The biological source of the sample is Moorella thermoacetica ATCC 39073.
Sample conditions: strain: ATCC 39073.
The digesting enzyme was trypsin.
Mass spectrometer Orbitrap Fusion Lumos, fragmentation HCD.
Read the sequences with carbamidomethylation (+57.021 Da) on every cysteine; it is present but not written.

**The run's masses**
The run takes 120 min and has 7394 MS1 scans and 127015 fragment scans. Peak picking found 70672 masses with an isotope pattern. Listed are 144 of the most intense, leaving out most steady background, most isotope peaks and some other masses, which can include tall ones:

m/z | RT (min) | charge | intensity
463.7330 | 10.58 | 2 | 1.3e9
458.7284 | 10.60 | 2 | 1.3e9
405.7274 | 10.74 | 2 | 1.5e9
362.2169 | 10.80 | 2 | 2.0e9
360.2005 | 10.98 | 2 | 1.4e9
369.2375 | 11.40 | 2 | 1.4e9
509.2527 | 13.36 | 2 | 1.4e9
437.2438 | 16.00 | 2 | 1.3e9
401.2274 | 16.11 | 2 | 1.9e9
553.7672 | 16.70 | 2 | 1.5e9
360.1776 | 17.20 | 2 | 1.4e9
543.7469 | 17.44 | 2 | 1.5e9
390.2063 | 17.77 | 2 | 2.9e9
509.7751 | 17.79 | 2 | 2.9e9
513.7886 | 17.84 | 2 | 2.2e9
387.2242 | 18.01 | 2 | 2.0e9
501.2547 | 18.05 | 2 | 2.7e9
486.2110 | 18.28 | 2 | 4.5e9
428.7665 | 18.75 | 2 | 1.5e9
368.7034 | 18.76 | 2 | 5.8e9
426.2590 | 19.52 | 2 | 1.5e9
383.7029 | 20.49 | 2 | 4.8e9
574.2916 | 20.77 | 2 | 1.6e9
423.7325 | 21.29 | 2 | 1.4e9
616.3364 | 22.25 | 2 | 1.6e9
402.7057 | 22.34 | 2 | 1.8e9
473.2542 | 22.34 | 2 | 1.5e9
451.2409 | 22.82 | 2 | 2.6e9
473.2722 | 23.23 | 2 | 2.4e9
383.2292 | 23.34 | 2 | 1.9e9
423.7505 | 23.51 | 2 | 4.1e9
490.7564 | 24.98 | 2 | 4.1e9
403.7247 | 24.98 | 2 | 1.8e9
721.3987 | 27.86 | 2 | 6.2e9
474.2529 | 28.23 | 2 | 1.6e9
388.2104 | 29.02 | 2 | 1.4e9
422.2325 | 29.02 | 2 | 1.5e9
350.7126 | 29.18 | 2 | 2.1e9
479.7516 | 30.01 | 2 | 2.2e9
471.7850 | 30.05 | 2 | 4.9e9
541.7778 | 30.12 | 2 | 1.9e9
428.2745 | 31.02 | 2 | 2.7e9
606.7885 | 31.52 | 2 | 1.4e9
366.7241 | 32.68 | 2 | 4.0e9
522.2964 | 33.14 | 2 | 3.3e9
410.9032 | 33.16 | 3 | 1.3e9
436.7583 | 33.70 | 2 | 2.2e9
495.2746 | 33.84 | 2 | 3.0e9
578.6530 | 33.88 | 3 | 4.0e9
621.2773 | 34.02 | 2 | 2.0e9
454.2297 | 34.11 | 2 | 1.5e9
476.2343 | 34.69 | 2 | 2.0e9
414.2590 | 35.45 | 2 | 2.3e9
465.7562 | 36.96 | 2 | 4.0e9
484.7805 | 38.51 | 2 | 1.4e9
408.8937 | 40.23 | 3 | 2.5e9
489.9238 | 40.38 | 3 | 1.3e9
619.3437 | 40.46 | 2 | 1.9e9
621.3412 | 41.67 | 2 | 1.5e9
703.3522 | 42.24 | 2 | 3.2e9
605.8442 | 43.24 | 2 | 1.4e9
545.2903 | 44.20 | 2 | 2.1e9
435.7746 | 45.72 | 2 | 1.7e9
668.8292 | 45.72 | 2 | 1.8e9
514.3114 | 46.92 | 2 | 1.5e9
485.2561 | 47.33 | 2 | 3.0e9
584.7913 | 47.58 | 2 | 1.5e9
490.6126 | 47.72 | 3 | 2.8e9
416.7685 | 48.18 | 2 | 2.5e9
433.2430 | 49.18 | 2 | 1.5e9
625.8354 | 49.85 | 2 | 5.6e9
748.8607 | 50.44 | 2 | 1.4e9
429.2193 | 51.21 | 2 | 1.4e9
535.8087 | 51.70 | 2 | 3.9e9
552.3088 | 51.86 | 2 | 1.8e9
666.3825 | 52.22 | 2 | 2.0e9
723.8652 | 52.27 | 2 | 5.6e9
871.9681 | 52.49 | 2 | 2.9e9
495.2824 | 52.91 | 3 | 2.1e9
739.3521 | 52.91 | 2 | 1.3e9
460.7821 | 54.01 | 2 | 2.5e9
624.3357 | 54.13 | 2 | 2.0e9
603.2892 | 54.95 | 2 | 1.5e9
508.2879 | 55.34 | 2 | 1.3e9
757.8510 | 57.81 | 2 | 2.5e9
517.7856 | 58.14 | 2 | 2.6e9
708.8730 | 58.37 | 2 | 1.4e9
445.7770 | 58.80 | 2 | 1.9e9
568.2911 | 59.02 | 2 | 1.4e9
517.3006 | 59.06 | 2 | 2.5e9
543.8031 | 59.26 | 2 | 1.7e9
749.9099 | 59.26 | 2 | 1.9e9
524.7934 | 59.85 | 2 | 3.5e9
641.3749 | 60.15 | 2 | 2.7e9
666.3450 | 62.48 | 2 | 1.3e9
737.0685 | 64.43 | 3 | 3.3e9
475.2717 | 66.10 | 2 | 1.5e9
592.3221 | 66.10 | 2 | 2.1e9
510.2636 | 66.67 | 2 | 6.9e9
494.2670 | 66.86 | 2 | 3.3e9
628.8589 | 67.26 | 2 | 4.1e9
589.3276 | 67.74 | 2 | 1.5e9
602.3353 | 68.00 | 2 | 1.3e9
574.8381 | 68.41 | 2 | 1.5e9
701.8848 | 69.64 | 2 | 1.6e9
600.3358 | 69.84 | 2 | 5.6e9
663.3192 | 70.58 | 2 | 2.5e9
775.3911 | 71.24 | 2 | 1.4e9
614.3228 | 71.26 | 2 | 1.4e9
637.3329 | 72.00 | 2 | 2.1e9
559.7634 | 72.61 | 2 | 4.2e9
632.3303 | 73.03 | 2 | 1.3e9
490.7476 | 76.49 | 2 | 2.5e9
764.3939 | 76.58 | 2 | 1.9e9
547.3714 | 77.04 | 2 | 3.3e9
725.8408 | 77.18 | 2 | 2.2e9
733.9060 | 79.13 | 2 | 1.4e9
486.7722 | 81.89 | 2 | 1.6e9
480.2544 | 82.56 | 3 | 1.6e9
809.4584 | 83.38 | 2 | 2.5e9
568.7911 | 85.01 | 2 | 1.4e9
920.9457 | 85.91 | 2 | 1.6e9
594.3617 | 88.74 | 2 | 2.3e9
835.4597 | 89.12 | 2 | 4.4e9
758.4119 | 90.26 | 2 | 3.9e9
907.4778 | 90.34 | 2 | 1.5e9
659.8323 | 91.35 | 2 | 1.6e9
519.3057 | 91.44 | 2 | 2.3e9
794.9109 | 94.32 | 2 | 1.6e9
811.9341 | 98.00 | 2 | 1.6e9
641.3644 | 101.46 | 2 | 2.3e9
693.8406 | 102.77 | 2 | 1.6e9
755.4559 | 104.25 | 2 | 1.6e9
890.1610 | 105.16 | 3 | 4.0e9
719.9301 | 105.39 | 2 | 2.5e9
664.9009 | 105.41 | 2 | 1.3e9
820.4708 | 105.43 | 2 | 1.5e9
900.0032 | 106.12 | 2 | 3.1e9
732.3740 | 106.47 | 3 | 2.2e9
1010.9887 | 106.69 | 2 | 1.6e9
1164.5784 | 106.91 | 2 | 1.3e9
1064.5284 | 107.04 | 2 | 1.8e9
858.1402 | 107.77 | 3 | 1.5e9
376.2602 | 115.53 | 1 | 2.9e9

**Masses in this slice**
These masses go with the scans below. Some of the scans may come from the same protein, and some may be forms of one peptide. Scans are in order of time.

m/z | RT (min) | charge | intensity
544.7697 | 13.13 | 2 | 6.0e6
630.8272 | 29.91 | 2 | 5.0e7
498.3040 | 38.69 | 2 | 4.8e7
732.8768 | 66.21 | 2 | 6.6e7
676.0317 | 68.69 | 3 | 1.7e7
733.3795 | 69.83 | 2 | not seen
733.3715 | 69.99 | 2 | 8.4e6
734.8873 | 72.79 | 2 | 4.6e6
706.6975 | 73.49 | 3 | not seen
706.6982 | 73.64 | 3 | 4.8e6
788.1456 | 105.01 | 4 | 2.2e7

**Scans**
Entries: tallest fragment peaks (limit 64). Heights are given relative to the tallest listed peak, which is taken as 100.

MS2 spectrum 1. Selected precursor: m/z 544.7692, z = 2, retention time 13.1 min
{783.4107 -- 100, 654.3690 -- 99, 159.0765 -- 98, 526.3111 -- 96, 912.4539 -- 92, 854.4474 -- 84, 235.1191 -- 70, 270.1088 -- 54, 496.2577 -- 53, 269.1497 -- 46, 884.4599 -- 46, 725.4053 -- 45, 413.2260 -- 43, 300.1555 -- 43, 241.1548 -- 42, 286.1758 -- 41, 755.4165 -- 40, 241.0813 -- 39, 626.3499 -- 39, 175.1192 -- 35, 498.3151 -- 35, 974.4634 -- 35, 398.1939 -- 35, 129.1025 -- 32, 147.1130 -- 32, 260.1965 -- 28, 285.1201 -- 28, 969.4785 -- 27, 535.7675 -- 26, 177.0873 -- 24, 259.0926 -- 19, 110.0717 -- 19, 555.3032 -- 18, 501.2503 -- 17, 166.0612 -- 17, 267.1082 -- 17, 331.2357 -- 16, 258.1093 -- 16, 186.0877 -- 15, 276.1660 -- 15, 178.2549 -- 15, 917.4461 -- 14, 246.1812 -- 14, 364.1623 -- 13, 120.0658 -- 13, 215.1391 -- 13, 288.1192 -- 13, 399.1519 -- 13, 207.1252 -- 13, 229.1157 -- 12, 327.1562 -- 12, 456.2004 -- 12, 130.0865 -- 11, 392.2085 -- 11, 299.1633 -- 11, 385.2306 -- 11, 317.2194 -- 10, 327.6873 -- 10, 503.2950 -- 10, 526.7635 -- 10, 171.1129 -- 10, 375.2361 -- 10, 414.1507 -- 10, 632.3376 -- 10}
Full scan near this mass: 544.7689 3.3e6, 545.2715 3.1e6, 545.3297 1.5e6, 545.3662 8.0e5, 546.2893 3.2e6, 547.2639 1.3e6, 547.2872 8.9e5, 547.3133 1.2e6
Peaks accounted for: 120.0658 y1; 177.0873 y2; 413.2260 b4; 526.3111 b5; 654.3690 b6; 327.6873 b6++; 783.4107 b7; 392.2085 b7++; 912.4539 b8; 969.4785 b9; 159.0765 y2-H2O; 288.1192 y3-H2O; 385.2306 a4; 498.3151 a5; 755.4165 a7; 884.4599 a8; 535.7675 p-H2O++
Best candidate: RGQALQEEGT - near certain

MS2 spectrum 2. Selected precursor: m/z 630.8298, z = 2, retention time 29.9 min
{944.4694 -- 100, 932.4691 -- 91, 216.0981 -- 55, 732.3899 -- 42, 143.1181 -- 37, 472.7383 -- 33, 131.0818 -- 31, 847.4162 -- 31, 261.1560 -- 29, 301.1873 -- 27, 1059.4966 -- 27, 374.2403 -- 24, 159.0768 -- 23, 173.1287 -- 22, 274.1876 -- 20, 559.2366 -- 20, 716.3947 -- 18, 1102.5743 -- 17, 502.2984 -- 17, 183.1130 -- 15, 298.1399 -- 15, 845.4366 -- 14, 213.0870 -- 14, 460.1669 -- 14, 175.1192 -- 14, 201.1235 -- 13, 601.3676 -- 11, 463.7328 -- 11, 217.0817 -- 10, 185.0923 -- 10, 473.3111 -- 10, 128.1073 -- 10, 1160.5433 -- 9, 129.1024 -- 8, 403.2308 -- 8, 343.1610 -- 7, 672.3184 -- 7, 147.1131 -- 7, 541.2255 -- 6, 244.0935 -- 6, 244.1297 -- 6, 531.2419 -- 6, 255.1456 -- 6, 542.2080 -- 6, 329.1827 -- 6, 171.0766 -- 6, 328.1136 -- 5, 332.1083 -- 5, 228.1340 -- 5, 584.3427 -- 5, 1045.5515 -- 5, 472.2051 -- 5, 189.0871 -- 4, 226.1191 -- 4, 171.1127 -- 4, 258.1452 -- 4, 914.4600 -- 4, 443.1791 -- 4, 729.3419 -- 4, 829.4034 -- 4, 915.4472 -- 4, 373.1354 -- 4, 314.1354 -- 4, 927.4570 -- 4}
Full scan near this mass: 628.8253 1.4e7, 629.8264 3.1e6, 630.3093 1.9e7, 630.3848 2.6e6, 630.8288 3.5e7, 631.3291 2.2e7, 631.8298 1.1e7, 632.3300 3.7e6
Peaks accounted for: 147.1131 y1; 261.1560 y2; 374.2403 y3; 473.3111 y4; 601.3676 y5; 716.3947 y6; 845.4366 y7; 932.4691 y8; 1045.5515 y9; 1102.5743 y10; 159.0768 b2; 216.0981 b3; 329.1827 b4; 129.1024 y1-H2O; 244.1297 y2-NH3; 584.3427 y5-NH3; 914.4600 y8-H2O; 915.4472 y8-NH3; 131.0818 a2; 301.1873 a4; 258.1452 GIS internal; 332.1083 SED internal; 343.1610 DQV internal; 373.1354 EDQ internal; 460.1669 SEDQ internal; 472.2051 EDQV internal
Best candidate: SAGISEDQVINK - very likely
Likely interfering peptide: VTDPDTEVEVR [z=2] - 175.1192 y1; 201.1235 b2; 274.1876 y2; 403.2308 y3; 502.2984 y4; 732.3899 y6; 847.4162 y7; 944.4694 y8; 1059.4966 y9; 1160.5433 y10

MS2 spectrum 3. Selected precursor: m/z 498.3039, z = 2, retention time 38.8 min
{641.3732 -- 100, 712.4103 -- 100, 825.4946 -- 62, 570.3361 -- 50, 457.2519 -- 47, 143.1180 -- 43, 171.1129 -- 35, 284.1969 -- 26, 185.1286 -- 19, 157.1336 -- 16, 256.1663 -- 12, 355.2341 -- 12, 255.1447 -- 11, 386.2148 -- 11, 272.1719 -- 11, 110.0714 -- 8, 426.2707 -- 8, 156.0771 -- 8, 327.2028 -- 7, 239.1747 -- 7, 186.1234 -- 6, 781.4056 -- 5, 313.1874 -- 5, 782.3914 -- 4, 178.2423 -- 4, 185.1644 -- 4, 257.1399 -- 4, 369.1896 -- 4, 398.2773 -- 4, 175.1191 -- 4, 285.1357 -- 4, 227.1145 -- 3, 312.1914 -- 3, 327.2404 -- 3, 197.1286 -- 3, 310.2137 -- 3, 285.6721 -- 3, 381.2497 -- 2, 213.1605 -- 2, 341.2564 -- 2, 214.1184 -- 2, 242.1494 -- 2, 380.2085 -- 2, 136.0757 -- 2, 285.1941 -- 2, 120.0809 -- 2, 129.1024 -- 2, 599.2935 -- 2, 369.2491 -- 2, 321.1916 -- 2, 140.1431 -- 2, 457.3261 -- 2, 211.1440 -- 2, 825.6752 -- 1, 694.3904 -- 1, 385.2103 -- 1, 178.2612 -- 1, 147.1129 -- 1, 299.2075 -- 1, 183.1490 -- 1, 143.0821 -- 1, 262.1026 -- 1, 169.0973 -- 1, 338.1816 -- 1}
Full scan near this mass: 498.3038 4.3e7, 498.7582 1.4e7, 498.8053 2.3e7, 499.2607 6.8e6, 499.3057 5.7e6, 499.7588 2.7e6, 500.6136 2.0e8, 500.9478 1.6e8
Peaks accounted for: 175.1191 y1; 272.1719 y2; 386.2148 y3; 457.2519 y4; 570.3361 y5; 285.6721 y5++; 641.3732 y6; 321.1916 y6++; 712.4103 y7; 825.4946 y8; 171.1129 b2; 284.1969 b3; 355.2341 b4; 426.2707 b5; 255.1447 y2-NH3; 369.1896 y3-NH3; 143.1180 a2; 327.2404 a4; 398.2773 a5; 143.0821 AA internal; 157.1336 LA-CO internal; 185.1286 LA internal; 185.1644 VL-CO internal; 213.1605 VL internal; 256.1663 LAA internal; 327.2028 AAIA internal; 369.2491 LAAI internal
Best candidate: AVLAAIANPR - near certain

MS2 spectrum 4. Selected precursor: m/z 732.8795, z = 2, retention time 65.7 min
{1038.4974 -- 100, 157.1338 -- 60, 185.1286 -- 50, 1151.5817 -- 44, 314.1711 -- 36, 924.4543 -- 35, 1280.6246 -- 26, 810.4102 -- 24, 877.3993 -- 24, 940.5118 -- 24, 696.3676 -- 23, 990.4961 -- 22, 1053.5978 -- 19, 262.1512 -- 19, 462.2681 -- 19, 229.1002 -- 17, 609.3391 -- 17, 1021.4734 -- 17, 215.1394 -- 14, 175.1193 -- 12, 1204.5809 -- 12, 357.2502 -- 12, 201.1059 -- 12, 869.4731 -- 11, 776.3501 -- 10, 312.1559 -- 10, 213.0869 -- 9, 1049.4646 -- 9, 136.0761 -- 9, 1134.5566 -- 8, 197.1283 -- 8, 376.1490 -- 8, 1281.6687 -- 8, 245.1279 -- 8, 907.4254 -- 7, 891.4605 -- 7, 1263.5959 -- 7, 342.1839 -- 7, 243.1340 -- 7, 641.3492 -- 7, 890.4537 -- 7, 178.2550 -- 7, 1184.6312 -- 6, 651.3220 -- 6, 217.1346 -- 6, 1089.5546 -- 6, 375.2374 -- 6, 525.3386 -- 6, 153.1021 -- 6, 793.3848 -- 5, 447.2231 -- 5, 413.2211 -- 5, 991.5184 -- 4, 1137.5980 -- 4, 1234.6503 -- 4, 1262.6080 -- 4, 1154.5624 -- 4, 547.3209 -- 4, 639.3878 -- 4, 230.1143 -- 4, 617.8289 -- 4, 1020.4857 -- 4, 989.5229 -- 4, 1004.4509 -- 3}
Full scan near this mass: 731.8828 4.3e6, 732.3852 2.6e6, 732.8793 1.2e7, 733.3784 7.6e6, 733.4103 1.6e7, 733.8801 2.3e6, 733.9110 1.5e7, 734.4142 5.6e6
Peaks accounted for: 175.1193 y1; 262.1512 y2; 375.2374 y3; 462.2681 y4; 609.3391 y5; 696.3676 y6; 810.4102 y7; 924.4543 y8; 1038.4974 y9; 1151.5817 y10; 1280.6246 y11; 185.1286 b2; 314.1711 b3; 245.1279 y2-NH3; 793.3848 y7-NH3; 907.4254 y8-NH3; 1020.4857 y9-H2O; 1021.4734 y9-NH3; 1134.5566 y10-NH3; 1262.6080 y11-H2O; 1263.5959 y11-NH3; 157.1338 a2; 215.1394 LE-CO internal; 243.1340 LE internal
Best candidate: ALEINNNSFSISR - near certain
Likely interfering peptide: ALPMIATENPAPLK [z=2] - 357.2502 y3; 413.2211 b4; 525.3386 y5; 639.3878 y6; 869.4731 y8; 940.5118 y9; 1053.5978 y10; 1184.6312 y11

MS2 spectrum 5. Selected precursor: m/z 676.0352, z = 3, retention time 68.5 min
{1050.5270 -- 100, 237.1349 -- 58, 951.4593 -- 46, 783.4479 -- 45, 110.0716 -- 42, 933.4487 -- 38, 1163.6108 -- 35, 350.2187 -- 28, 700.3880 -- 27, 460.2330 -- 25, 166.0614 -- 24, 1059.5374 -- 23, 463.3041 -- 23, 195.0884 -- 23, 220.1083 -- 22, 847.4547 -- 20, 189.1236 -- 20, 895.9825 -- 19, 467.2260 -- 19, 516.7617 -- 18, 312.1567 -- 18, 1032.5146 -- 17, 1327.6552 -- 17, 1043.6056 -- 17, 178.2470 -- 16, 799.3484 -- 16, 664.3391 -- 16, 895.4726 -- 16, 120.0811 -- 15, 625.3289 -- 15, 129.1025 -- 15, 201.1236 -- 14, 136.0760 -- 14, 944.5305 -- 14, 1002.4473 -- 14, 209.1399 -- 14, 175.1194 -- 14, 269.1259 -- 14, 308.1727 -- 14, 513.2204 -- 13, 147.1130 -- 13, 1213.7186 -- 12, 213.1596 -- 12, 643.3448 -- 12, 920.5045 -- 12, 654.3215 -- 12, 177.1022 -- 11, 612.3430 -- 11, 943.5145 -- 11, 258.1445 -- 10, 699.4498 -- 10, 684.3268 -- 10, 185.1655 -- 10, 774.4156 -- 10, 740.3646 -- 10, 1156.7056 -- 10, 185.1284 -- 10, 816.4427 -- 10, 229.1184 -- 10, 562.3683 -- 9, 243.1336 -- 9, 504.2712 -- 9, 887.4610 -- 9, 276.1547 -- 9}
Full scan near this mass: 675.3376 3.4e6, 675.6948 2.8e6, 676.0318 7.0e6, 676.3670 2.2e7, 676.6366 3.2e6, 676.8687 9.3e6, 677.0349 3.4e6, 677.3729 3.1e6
Peaks accounted for: 147.1130 y1; 276.1547 y2; 504.2712 y4; 700.3880 y6; 847.4547 y7; 1059.5374 y9; 1327.6552 y12; 895.4726 y16++; 237.1349 b2; 350.2187 b3; 463.3041 b4; 562.3683 b5; 129.1025 y1-H2O; 258.1445 y2-H2O; 209.1399 a2; 269.1259 PGN internal; 312.1567 PVD internal; 110.0716 imm H; 120.0811 imm F
Best candidate: VHLIVHPGNPDFPVDIEK - very likely

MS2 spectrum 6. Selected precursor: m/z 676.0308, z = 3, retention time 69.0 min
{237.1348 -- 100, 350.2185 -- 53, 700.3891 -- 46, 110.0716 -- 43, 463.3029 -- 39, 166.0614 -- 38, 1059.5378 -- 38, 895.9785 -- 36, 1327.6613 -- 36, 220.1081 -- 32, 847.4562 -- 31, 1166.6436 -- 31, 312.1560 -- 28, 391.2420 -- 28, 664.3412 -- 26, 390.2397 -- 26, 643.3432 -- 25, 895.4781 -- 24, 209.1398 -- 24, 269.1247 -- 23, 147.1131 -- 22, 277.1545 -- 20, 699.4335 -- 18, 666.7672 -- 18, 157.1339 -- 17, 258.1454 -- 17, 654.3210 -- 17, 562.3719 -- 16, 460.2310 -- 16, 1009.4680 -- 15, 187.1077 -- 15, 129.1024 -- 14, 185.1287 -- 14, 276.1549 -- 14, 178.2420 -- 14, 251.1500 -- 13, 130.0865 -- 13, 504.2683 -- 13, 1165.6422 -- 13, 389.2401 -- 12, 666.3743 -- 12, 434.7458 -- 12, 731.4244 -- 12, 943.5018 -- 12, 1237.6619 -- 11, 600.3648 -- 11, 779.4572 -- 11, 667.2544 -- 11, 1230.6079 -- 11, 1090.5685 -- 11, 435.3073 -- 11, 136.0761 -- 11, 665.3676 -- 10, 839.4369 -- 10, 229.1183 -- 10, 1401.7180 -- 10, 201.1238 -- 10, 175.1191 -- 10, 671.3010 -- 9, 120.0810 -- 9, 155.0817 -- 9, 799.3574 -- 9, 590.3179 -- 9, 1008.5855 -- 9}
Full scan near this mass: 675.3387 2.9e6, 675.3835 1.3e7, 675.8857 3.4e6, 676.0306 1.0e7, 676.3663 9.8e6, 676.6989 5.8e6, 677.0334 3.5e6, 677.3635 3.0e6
The same precursor as scan 5. The peaks in common include scan 5's y1, y2, y4, y6, y7, y9, y12 and y16++.
Peaks accounted for: 147.1131 y1; 276.1549 y2; 389.2401 y3; 504.2683 y4; 700.3891 y6; 847.4562 y7; 1059.5378 y9; 1230.6079 y11; 1327.6613 y12; 895.4781 y16++; 237.1348 b2; 350.2185 b3; 463.3029 b4; 562.3719 b5; 699.4335 b6; 590.3179 b11++; 129.1024 y1-H2O; 130.0865 y1-NH3; 258.1454 y2-H2O; 209.1398 a2; 435.3073 a4; 155.0817 PG internal; 201.1238 DI-CO internal; 229.1183 DI internal; 251.1500 HL internal; 269.1247 PGN internal; 312.1560 PVD internal; 671.3010 PDFPVD internal; 110.0716 imm H; 120.0810 imm F; 895.9785 y16++ M+1
Best candidate: VHLIVHPGNPDFPVDIEK - near certain

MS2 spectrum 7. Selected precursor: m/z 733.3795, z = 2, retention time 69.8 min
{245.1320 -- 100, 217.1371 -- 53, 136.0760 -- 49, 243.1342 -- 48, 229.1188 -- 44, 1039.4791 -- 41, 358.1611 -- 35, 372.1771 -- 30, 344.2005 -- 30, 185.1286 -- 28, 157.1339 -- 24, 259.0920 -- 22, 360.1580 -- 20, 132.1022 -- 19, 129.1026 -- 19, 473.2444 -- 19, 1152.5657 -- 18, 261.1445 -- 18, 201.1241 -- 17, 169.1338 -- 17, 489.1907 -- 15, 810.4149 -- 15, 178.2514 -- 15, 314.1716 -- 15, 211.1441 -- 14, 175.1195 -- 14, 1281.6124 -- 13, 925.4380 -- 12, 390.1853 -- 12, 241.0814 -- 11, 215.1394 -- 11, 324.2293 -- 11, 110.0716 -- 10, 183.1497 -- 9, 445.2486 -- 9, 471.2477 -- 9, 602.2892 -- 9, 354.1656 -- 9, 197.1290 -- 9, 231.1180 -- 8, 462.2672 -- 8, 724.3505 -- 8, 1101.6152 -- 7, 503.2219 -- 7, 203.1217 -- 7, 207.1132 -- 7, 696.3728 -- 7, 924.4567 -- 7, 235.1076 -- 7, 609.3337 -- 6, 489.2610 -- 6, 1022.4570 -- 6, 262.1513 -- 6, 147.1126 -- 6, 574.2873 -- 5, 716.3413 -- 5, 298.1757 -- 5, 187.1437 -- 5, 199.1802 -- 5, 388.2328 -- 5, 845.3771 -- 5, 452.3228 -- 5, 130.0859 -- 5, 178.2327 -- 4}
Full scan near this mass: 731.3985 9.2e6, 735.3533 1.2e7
Compared with scan 4, this peptide measures about 1.00 Da heavier. Recurring here: that scan's b2, b3, y1, y2, y4, y5, y6 and y7. Moved by the same mass: that scan's y8 to 925.4380, y9 to 1039.4791, y10 to 1152.5657, y11 to 1281.6124.
Peaks accounted for: 175.1195 y1; 262.1513 y2; 462.2672 y4; 609.3337 y5; 696.3728 y6; 810.4149 y7; 925.4380 y8; 1039.4791 y9; 1152.5657 y10; 1281.6124 y11; 185.1286 b2; 314.1716 b3; 1022.4570 y9-NH3; 157.1339 a2
Best candidate: ALEINN[Deamidated]NSFSISR - toss-up; ALEIN[Deamidated]NNSFSISR - long shot

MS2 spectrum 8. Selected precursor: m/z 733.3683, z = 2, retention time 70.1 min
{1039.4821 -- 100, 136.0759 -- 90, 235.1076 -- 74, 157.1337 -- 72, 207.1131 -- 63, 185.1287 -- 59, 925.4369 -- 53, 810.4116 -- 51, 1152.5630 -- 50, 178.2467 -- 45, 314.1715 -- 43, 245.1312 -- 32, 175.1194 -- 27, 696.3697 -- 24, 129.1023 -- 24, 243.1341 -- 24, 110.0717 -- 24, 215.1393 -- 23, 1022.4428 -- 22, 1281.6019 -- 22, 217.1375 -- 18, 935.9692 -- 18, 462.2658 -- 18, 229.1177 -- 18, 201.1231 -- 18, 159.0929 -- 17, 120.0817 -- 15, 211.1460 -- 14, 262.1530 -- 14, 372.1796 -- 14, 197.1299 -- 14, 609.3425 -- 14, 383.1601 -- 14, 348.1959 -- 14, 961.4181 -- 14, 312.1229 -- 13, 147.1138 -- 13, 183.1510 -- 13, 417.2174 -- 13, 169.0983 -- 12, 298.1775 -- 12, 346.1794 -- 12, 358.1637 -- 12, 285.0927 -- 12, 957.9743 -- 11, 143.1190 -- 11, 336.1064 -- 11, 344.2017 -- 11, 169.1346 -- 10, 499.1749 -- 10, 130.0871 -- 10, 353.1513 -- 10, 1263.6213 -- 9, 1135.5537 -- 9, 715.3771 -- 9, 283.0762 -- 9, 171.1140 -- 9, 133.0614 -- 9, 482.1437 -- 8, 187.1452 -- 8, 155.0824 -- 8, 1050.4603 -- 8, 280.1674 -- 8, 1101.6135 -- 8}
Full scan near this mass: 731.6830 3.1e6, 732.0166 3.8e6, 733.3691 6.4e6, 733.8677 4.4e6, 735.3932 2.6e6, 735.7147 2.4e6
Relative to scan 4, the neutral mass is about 0.98 Da heavier. The peaks in common include scan 4's b2, b3, y1, y2, y4, y5, y6 and y7. Shifted by that mass: scan 4's y8 to 925.4369, y9 to 1039.4821, y10 to 1152.5630, y11 to 1281.6019.
Peaks accounted for: 175.1194 y1; 262.1530 y2; 462.2658 y4; 609.3425 y5; 696.3697 y6; 810.4116 y7; 925.4369 y8; 1039.4821 y9; 1152.5630 y10; 1281.6019 y11; 185.1287 b2; 314.1715 b3; 1022.4428 y9-NH3; 157.1337 a2; 201.1231 SI internal; 207.1131 SF-CO internal; 215.1393 LE-CO internal; 235.1076 SF internal; 243.1341 LE internal; 120.0817 imm F
Best candidate: ALEINN[Deamidated]NSFSISR - near certain

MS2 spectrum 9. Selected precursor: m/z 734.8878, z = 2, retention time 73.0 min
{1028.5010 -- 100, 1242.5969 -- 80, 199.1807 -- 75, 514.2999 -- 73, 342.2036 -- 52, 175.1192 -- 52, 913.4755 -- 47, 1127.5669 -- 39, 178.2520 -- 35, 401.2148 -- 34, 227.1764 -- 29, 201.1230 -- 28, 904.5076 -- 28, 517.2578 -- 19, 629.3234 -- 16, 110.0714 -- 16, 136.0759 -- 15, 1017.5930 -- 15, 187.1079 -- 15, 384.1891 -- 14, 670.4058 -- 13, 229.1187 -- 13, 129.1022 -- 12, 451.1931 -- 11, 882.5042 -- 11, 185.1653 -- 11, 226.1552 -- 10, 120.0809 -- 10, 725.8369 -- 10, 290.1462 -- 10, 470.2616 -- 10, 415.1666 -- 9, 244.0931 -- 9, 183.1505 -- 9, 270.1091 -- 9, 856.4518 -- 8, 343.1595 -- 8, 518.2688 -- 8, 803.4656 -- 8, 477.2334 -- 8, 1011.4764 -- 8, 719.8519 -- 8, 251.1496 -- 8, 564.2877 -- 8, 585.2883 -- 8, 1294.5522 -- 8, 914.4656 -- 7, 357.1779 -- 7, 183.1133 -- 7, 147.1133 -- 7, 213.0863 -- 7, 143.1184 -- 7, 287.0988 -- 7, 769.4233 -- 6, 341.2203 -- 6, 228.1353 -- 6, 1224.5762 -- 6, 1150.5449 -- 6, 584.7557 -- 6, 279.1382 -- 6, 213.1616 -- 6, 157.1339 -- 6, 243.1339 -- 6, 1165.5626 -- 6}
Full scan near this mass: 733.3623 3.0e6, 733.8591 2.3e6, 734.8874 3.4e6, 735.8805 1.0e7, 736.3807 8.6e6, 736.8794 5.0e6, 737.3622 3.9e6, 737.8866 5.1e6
Peaks accounted for: 175.1192 y1; 401.2148 y3; 514.2999 y4; 629.3234 y5; 856.4518 y7; 913.4755 y8; 1028.5010 y9; 1127.5669 y10; 564.2877 y10++; 1242.5969 y11; 227.1764 b2; 342.2036 b3; 384.1891 y3-NH3; 1011.4764 y9-NH3; 1224.5762 y11-H2O; 199.1807 a2; 201.1230 ID-CO internal; 228.1353 NL internal; 229.1187 ID internal; 287.0988 DGN internal; 343.1595 NLD internal
Best candidate: IIDVDGNLDLPER - near certain

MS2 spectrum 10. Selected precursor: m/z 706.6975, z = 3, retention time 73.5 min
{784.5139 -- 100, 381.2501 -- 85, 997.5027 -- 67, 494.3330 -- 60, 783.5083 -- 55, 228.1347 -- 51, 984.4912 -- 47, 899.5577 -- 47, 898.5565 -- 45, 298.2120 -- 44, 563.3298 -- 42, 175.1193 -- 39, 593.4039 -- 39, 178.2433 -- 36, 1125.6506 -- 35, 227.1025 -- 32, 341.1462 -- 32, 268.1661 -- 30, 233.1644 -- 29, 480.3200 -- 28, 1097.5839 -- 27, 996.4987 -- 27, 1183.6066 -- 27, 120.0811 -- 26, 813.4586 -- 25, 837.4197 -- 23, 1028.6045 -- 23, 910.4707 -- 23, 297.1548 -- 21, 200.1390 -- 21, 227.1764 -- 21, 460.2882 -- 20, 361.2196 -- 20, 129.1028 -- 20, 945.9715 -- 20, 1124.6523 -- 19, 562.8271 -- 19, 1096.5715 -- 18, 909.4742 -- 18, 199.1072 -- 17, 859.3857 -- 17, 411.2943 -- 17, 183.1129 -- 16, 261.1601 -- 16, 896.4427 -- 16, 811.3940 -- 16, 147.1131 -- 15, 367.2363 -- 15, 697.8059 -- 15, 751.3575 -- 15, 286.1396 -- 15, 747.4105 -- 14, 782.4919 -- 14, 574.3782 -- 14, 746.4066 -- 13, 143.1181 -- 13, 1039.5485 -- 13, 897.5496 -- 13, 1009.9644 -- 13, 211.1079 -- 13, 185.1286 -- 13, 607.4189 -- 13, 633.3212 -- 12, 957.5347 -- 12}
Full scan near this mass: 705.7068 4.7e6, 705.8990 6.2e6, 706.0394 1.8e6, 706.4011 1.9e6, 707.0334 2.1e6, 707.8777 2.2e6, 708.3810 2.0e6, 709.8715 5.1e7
Peaks accounted for: 175.1193 y1; 837.4197 y8; 984.4912 y9; 1097.5839 y10; 811.3940 y15++; 896.4427 y17++; 945.9715 y18++; 228.1347 b2; 211.1079 b2-NH3; 200.1390 a2; 120.0811 imm F
Best candidate: VQVAVNSDAHIFSSVGNFAR - very likely
Likely interfering peptide: AGVSVSYLSEIER [z=2] - 633.3212 y5; 746.4066 y6; 909.4742 y7; 996.4987 y8

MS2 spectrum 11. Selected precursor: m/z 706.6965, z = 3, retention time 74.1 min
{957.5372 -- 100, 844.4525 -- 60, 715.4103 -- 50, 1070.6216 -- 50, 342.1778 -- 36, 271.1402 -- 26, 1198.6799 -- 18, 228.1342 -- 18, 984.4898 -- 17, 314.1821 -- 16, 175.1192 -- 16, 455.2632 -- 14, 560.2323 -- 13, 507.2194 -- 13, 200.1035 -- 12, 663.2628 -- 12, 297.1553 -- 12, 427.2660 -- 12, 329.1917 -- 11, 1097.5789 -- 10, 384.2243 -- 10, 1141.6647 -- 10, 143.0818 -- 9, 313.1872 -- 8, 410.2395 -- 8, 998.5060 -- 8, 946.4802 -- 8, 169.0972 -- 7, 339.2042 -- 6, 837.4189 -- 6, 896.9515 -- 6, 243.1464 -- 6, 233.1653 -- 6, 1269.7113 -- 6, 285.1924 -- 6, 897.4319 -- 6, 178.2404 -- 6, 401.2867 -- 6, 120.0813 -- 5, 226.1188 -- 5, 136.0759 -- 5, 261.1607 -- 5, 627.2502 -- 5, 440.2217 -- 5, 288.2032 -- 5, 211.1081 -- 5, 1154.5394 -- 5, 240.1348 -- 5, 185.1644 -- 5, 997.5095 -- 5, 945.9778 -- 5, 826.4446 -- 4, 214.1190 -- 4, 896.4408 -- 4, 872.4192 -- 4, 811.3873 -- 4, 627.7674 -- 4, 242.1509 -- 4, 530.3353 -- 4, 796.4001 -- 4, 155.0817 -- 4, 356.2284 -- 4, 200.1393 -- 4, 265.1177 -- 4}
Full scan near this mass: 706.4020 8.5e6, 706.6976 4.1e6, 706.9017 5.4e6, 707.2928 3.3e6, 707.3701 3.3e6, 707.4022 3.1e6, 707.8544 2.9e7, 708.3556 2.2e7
The same precursor as scan 10. The peaks in common include that scan's b2, y1, y8, y9, y10, y15++, y17++ and y18++.
Peaks accounted for: 175.1192 y1; 837.4189 y8; 984.4898 y9; 1097.5789 y10; 811.3873 y15++; 896.4408 y17++; 945.9778 y18++; 228.1342 b2; 211.1081 b2-NH3; 200.1393 a2; 120.0813 imm F; 946.4802 y18++ M+1
Best candidate: VQVAVNSDAHIFSSVGNFAR - very likely
Likely interfering peptide: AAAGAILEGQELLR [z=2] - 143.0818 b2; 214.1190 b3; 271.1402 b4; 288.2032 y2; 342.1778 b5; 401.2867 y3; 455.2632 b6; 715.4103 y6; 844.4525 y7; 957.5372 y8; 1070.6216 y9; 1141.6647 y10; 1198.6799 y11; 1269.7113 y12

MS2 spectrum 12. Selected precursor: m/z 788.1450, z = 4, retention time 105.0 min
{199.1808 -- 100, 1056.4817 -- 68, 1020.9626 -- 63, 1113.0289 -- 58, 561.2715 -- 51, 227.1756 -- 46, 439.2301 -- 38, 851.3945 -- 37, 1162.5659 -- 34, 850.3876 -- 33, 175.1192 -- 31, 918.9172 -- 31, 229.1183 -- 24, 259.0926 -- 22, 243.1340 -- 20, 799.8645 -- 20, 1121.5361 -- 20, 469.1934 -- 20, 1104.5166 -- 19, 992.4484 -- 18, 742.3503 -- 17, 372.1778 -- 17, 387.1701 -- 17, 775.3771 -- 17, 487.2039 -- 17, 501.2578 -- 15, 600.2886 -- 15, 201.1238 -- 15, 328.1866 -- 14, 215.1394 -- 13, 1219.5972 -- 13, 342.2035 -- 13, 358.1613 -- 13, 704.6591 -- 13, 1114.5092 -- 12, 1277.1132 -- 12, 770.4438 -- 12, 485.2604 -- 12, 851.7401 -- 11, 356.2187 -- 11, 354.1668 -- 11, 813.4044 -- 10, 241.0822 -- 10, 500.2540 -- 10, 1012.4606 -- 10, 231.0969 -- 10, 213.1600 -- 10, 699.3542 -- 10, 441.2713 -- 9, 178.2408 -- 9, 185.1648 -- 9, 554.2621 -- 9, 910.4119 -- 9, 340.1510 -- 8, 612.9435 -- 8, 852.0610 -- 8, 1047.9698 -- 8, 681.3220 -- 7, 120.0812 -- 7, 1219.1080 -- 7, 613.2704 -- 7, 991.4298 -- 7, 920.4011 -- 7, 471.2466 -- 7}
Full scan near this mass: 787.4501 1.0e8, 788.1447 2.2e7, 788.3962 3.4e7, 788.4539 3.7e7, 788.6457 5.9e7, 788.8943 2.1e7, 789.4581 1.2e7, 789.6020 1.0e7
Peaks accounted for: 175.1192 y1; 439.2301 y3; 554.2621 y4; 851.3945 y7; 1121.5361 y9; 561.2715 y9++; 799.8645 y14++; 850.3876 y15++; 918.9172 y16++; 612.9435 y16+++; 992.4484 y17++; 1020.9626 y18++; 1056.4817 y19++; 704.6591 y19+++; 1113.0289 y20++; 742.3503 y20+++; 1162.5659 y21++; 775.3771 y21+++; 1219.1080 y22++; 227.1756 b2; 356.2187 b3; 485.2604 b4; 1104.5166 y9-NH3; 910.4119 y16-NH3++; 1047.9698 y19-NH3++; 199.1808 a2; 185.1648 IV-CO internal; 201.1238 LD-CO internal; 213.1600 IV internal; 215.1394 LE-CO internal; 229.1183 LD internal; 231.0969 EE-CO internal; 241.0822 EE-H2O internal; 243.1340 LE internal; 259.0926 EE internal; 328.1866 DIV internal; 340.1510 ELD-H2O internal; 342.2035 LDI internal; 354.1668 LEE-H2O internal; 358.1613 ELD internal; 372.1778 LEE internal; 441.2713 LDIV internal; 471.2466 ELDI internal; 487.2039 EELD internal; 120.0812 imm F
Best candidate: LLEELDIVLAGFHTGTGFDNRPAEDYTR - near certain

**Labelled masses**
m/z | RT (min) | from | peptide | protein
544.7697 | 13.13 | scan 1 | RGQALQEEGT | PHP-like protein (Q2RFL6)
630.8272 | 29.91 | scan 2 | SAGISEDQVINK | PHP-like protein (Q2RFL6)
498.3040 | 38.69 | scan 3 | AVLAAIANPR | PHP-like protein (Q2RFL6)
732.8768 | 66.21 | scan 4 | ALEINNNSFSISR | PHP-like protein (Q2RFL6)
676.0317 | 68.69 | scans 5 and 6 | VHLIVHPGNPDFPVDIEK | PHP-like protein (Q2RFL6)
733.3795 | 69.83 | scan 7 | ALEINN[Deamidated]NSFSISR (uncertain) | PHP-like protein (Q2RFL6)
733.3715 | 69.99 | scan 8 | ALEINN[Deamidated]NSFSISR | PHP-like protein (Q2RFL6)
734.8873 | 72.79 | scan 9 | IIDVDGNLDLPER | PHP-like protein (Q2RFL6)
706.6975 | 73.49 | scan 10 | VQVAVNSDAHIFSSVGNFAR | PHP-like protein (Q2RFL6)
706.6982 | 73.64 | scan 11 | VQVAVNSDAHIFSSVGNFAR | PHP-like protein (Q2RFL6)
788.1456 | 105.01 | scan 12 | LLEELDIVLAGFHTGTGFDNRPAEDYTR | PHP-like protein (Q2RFL6)

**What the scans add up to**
- Scans 1, 2, 3, 4, 5, 6, 7, 8, 9, 10, 11 and 12: 8 peptides of PHP-like protein (Moth_2491, Q2RFL6). These scans cover residues 77-145, 156-168, 187-206, 213-224 and 239-248 of its 248 residues.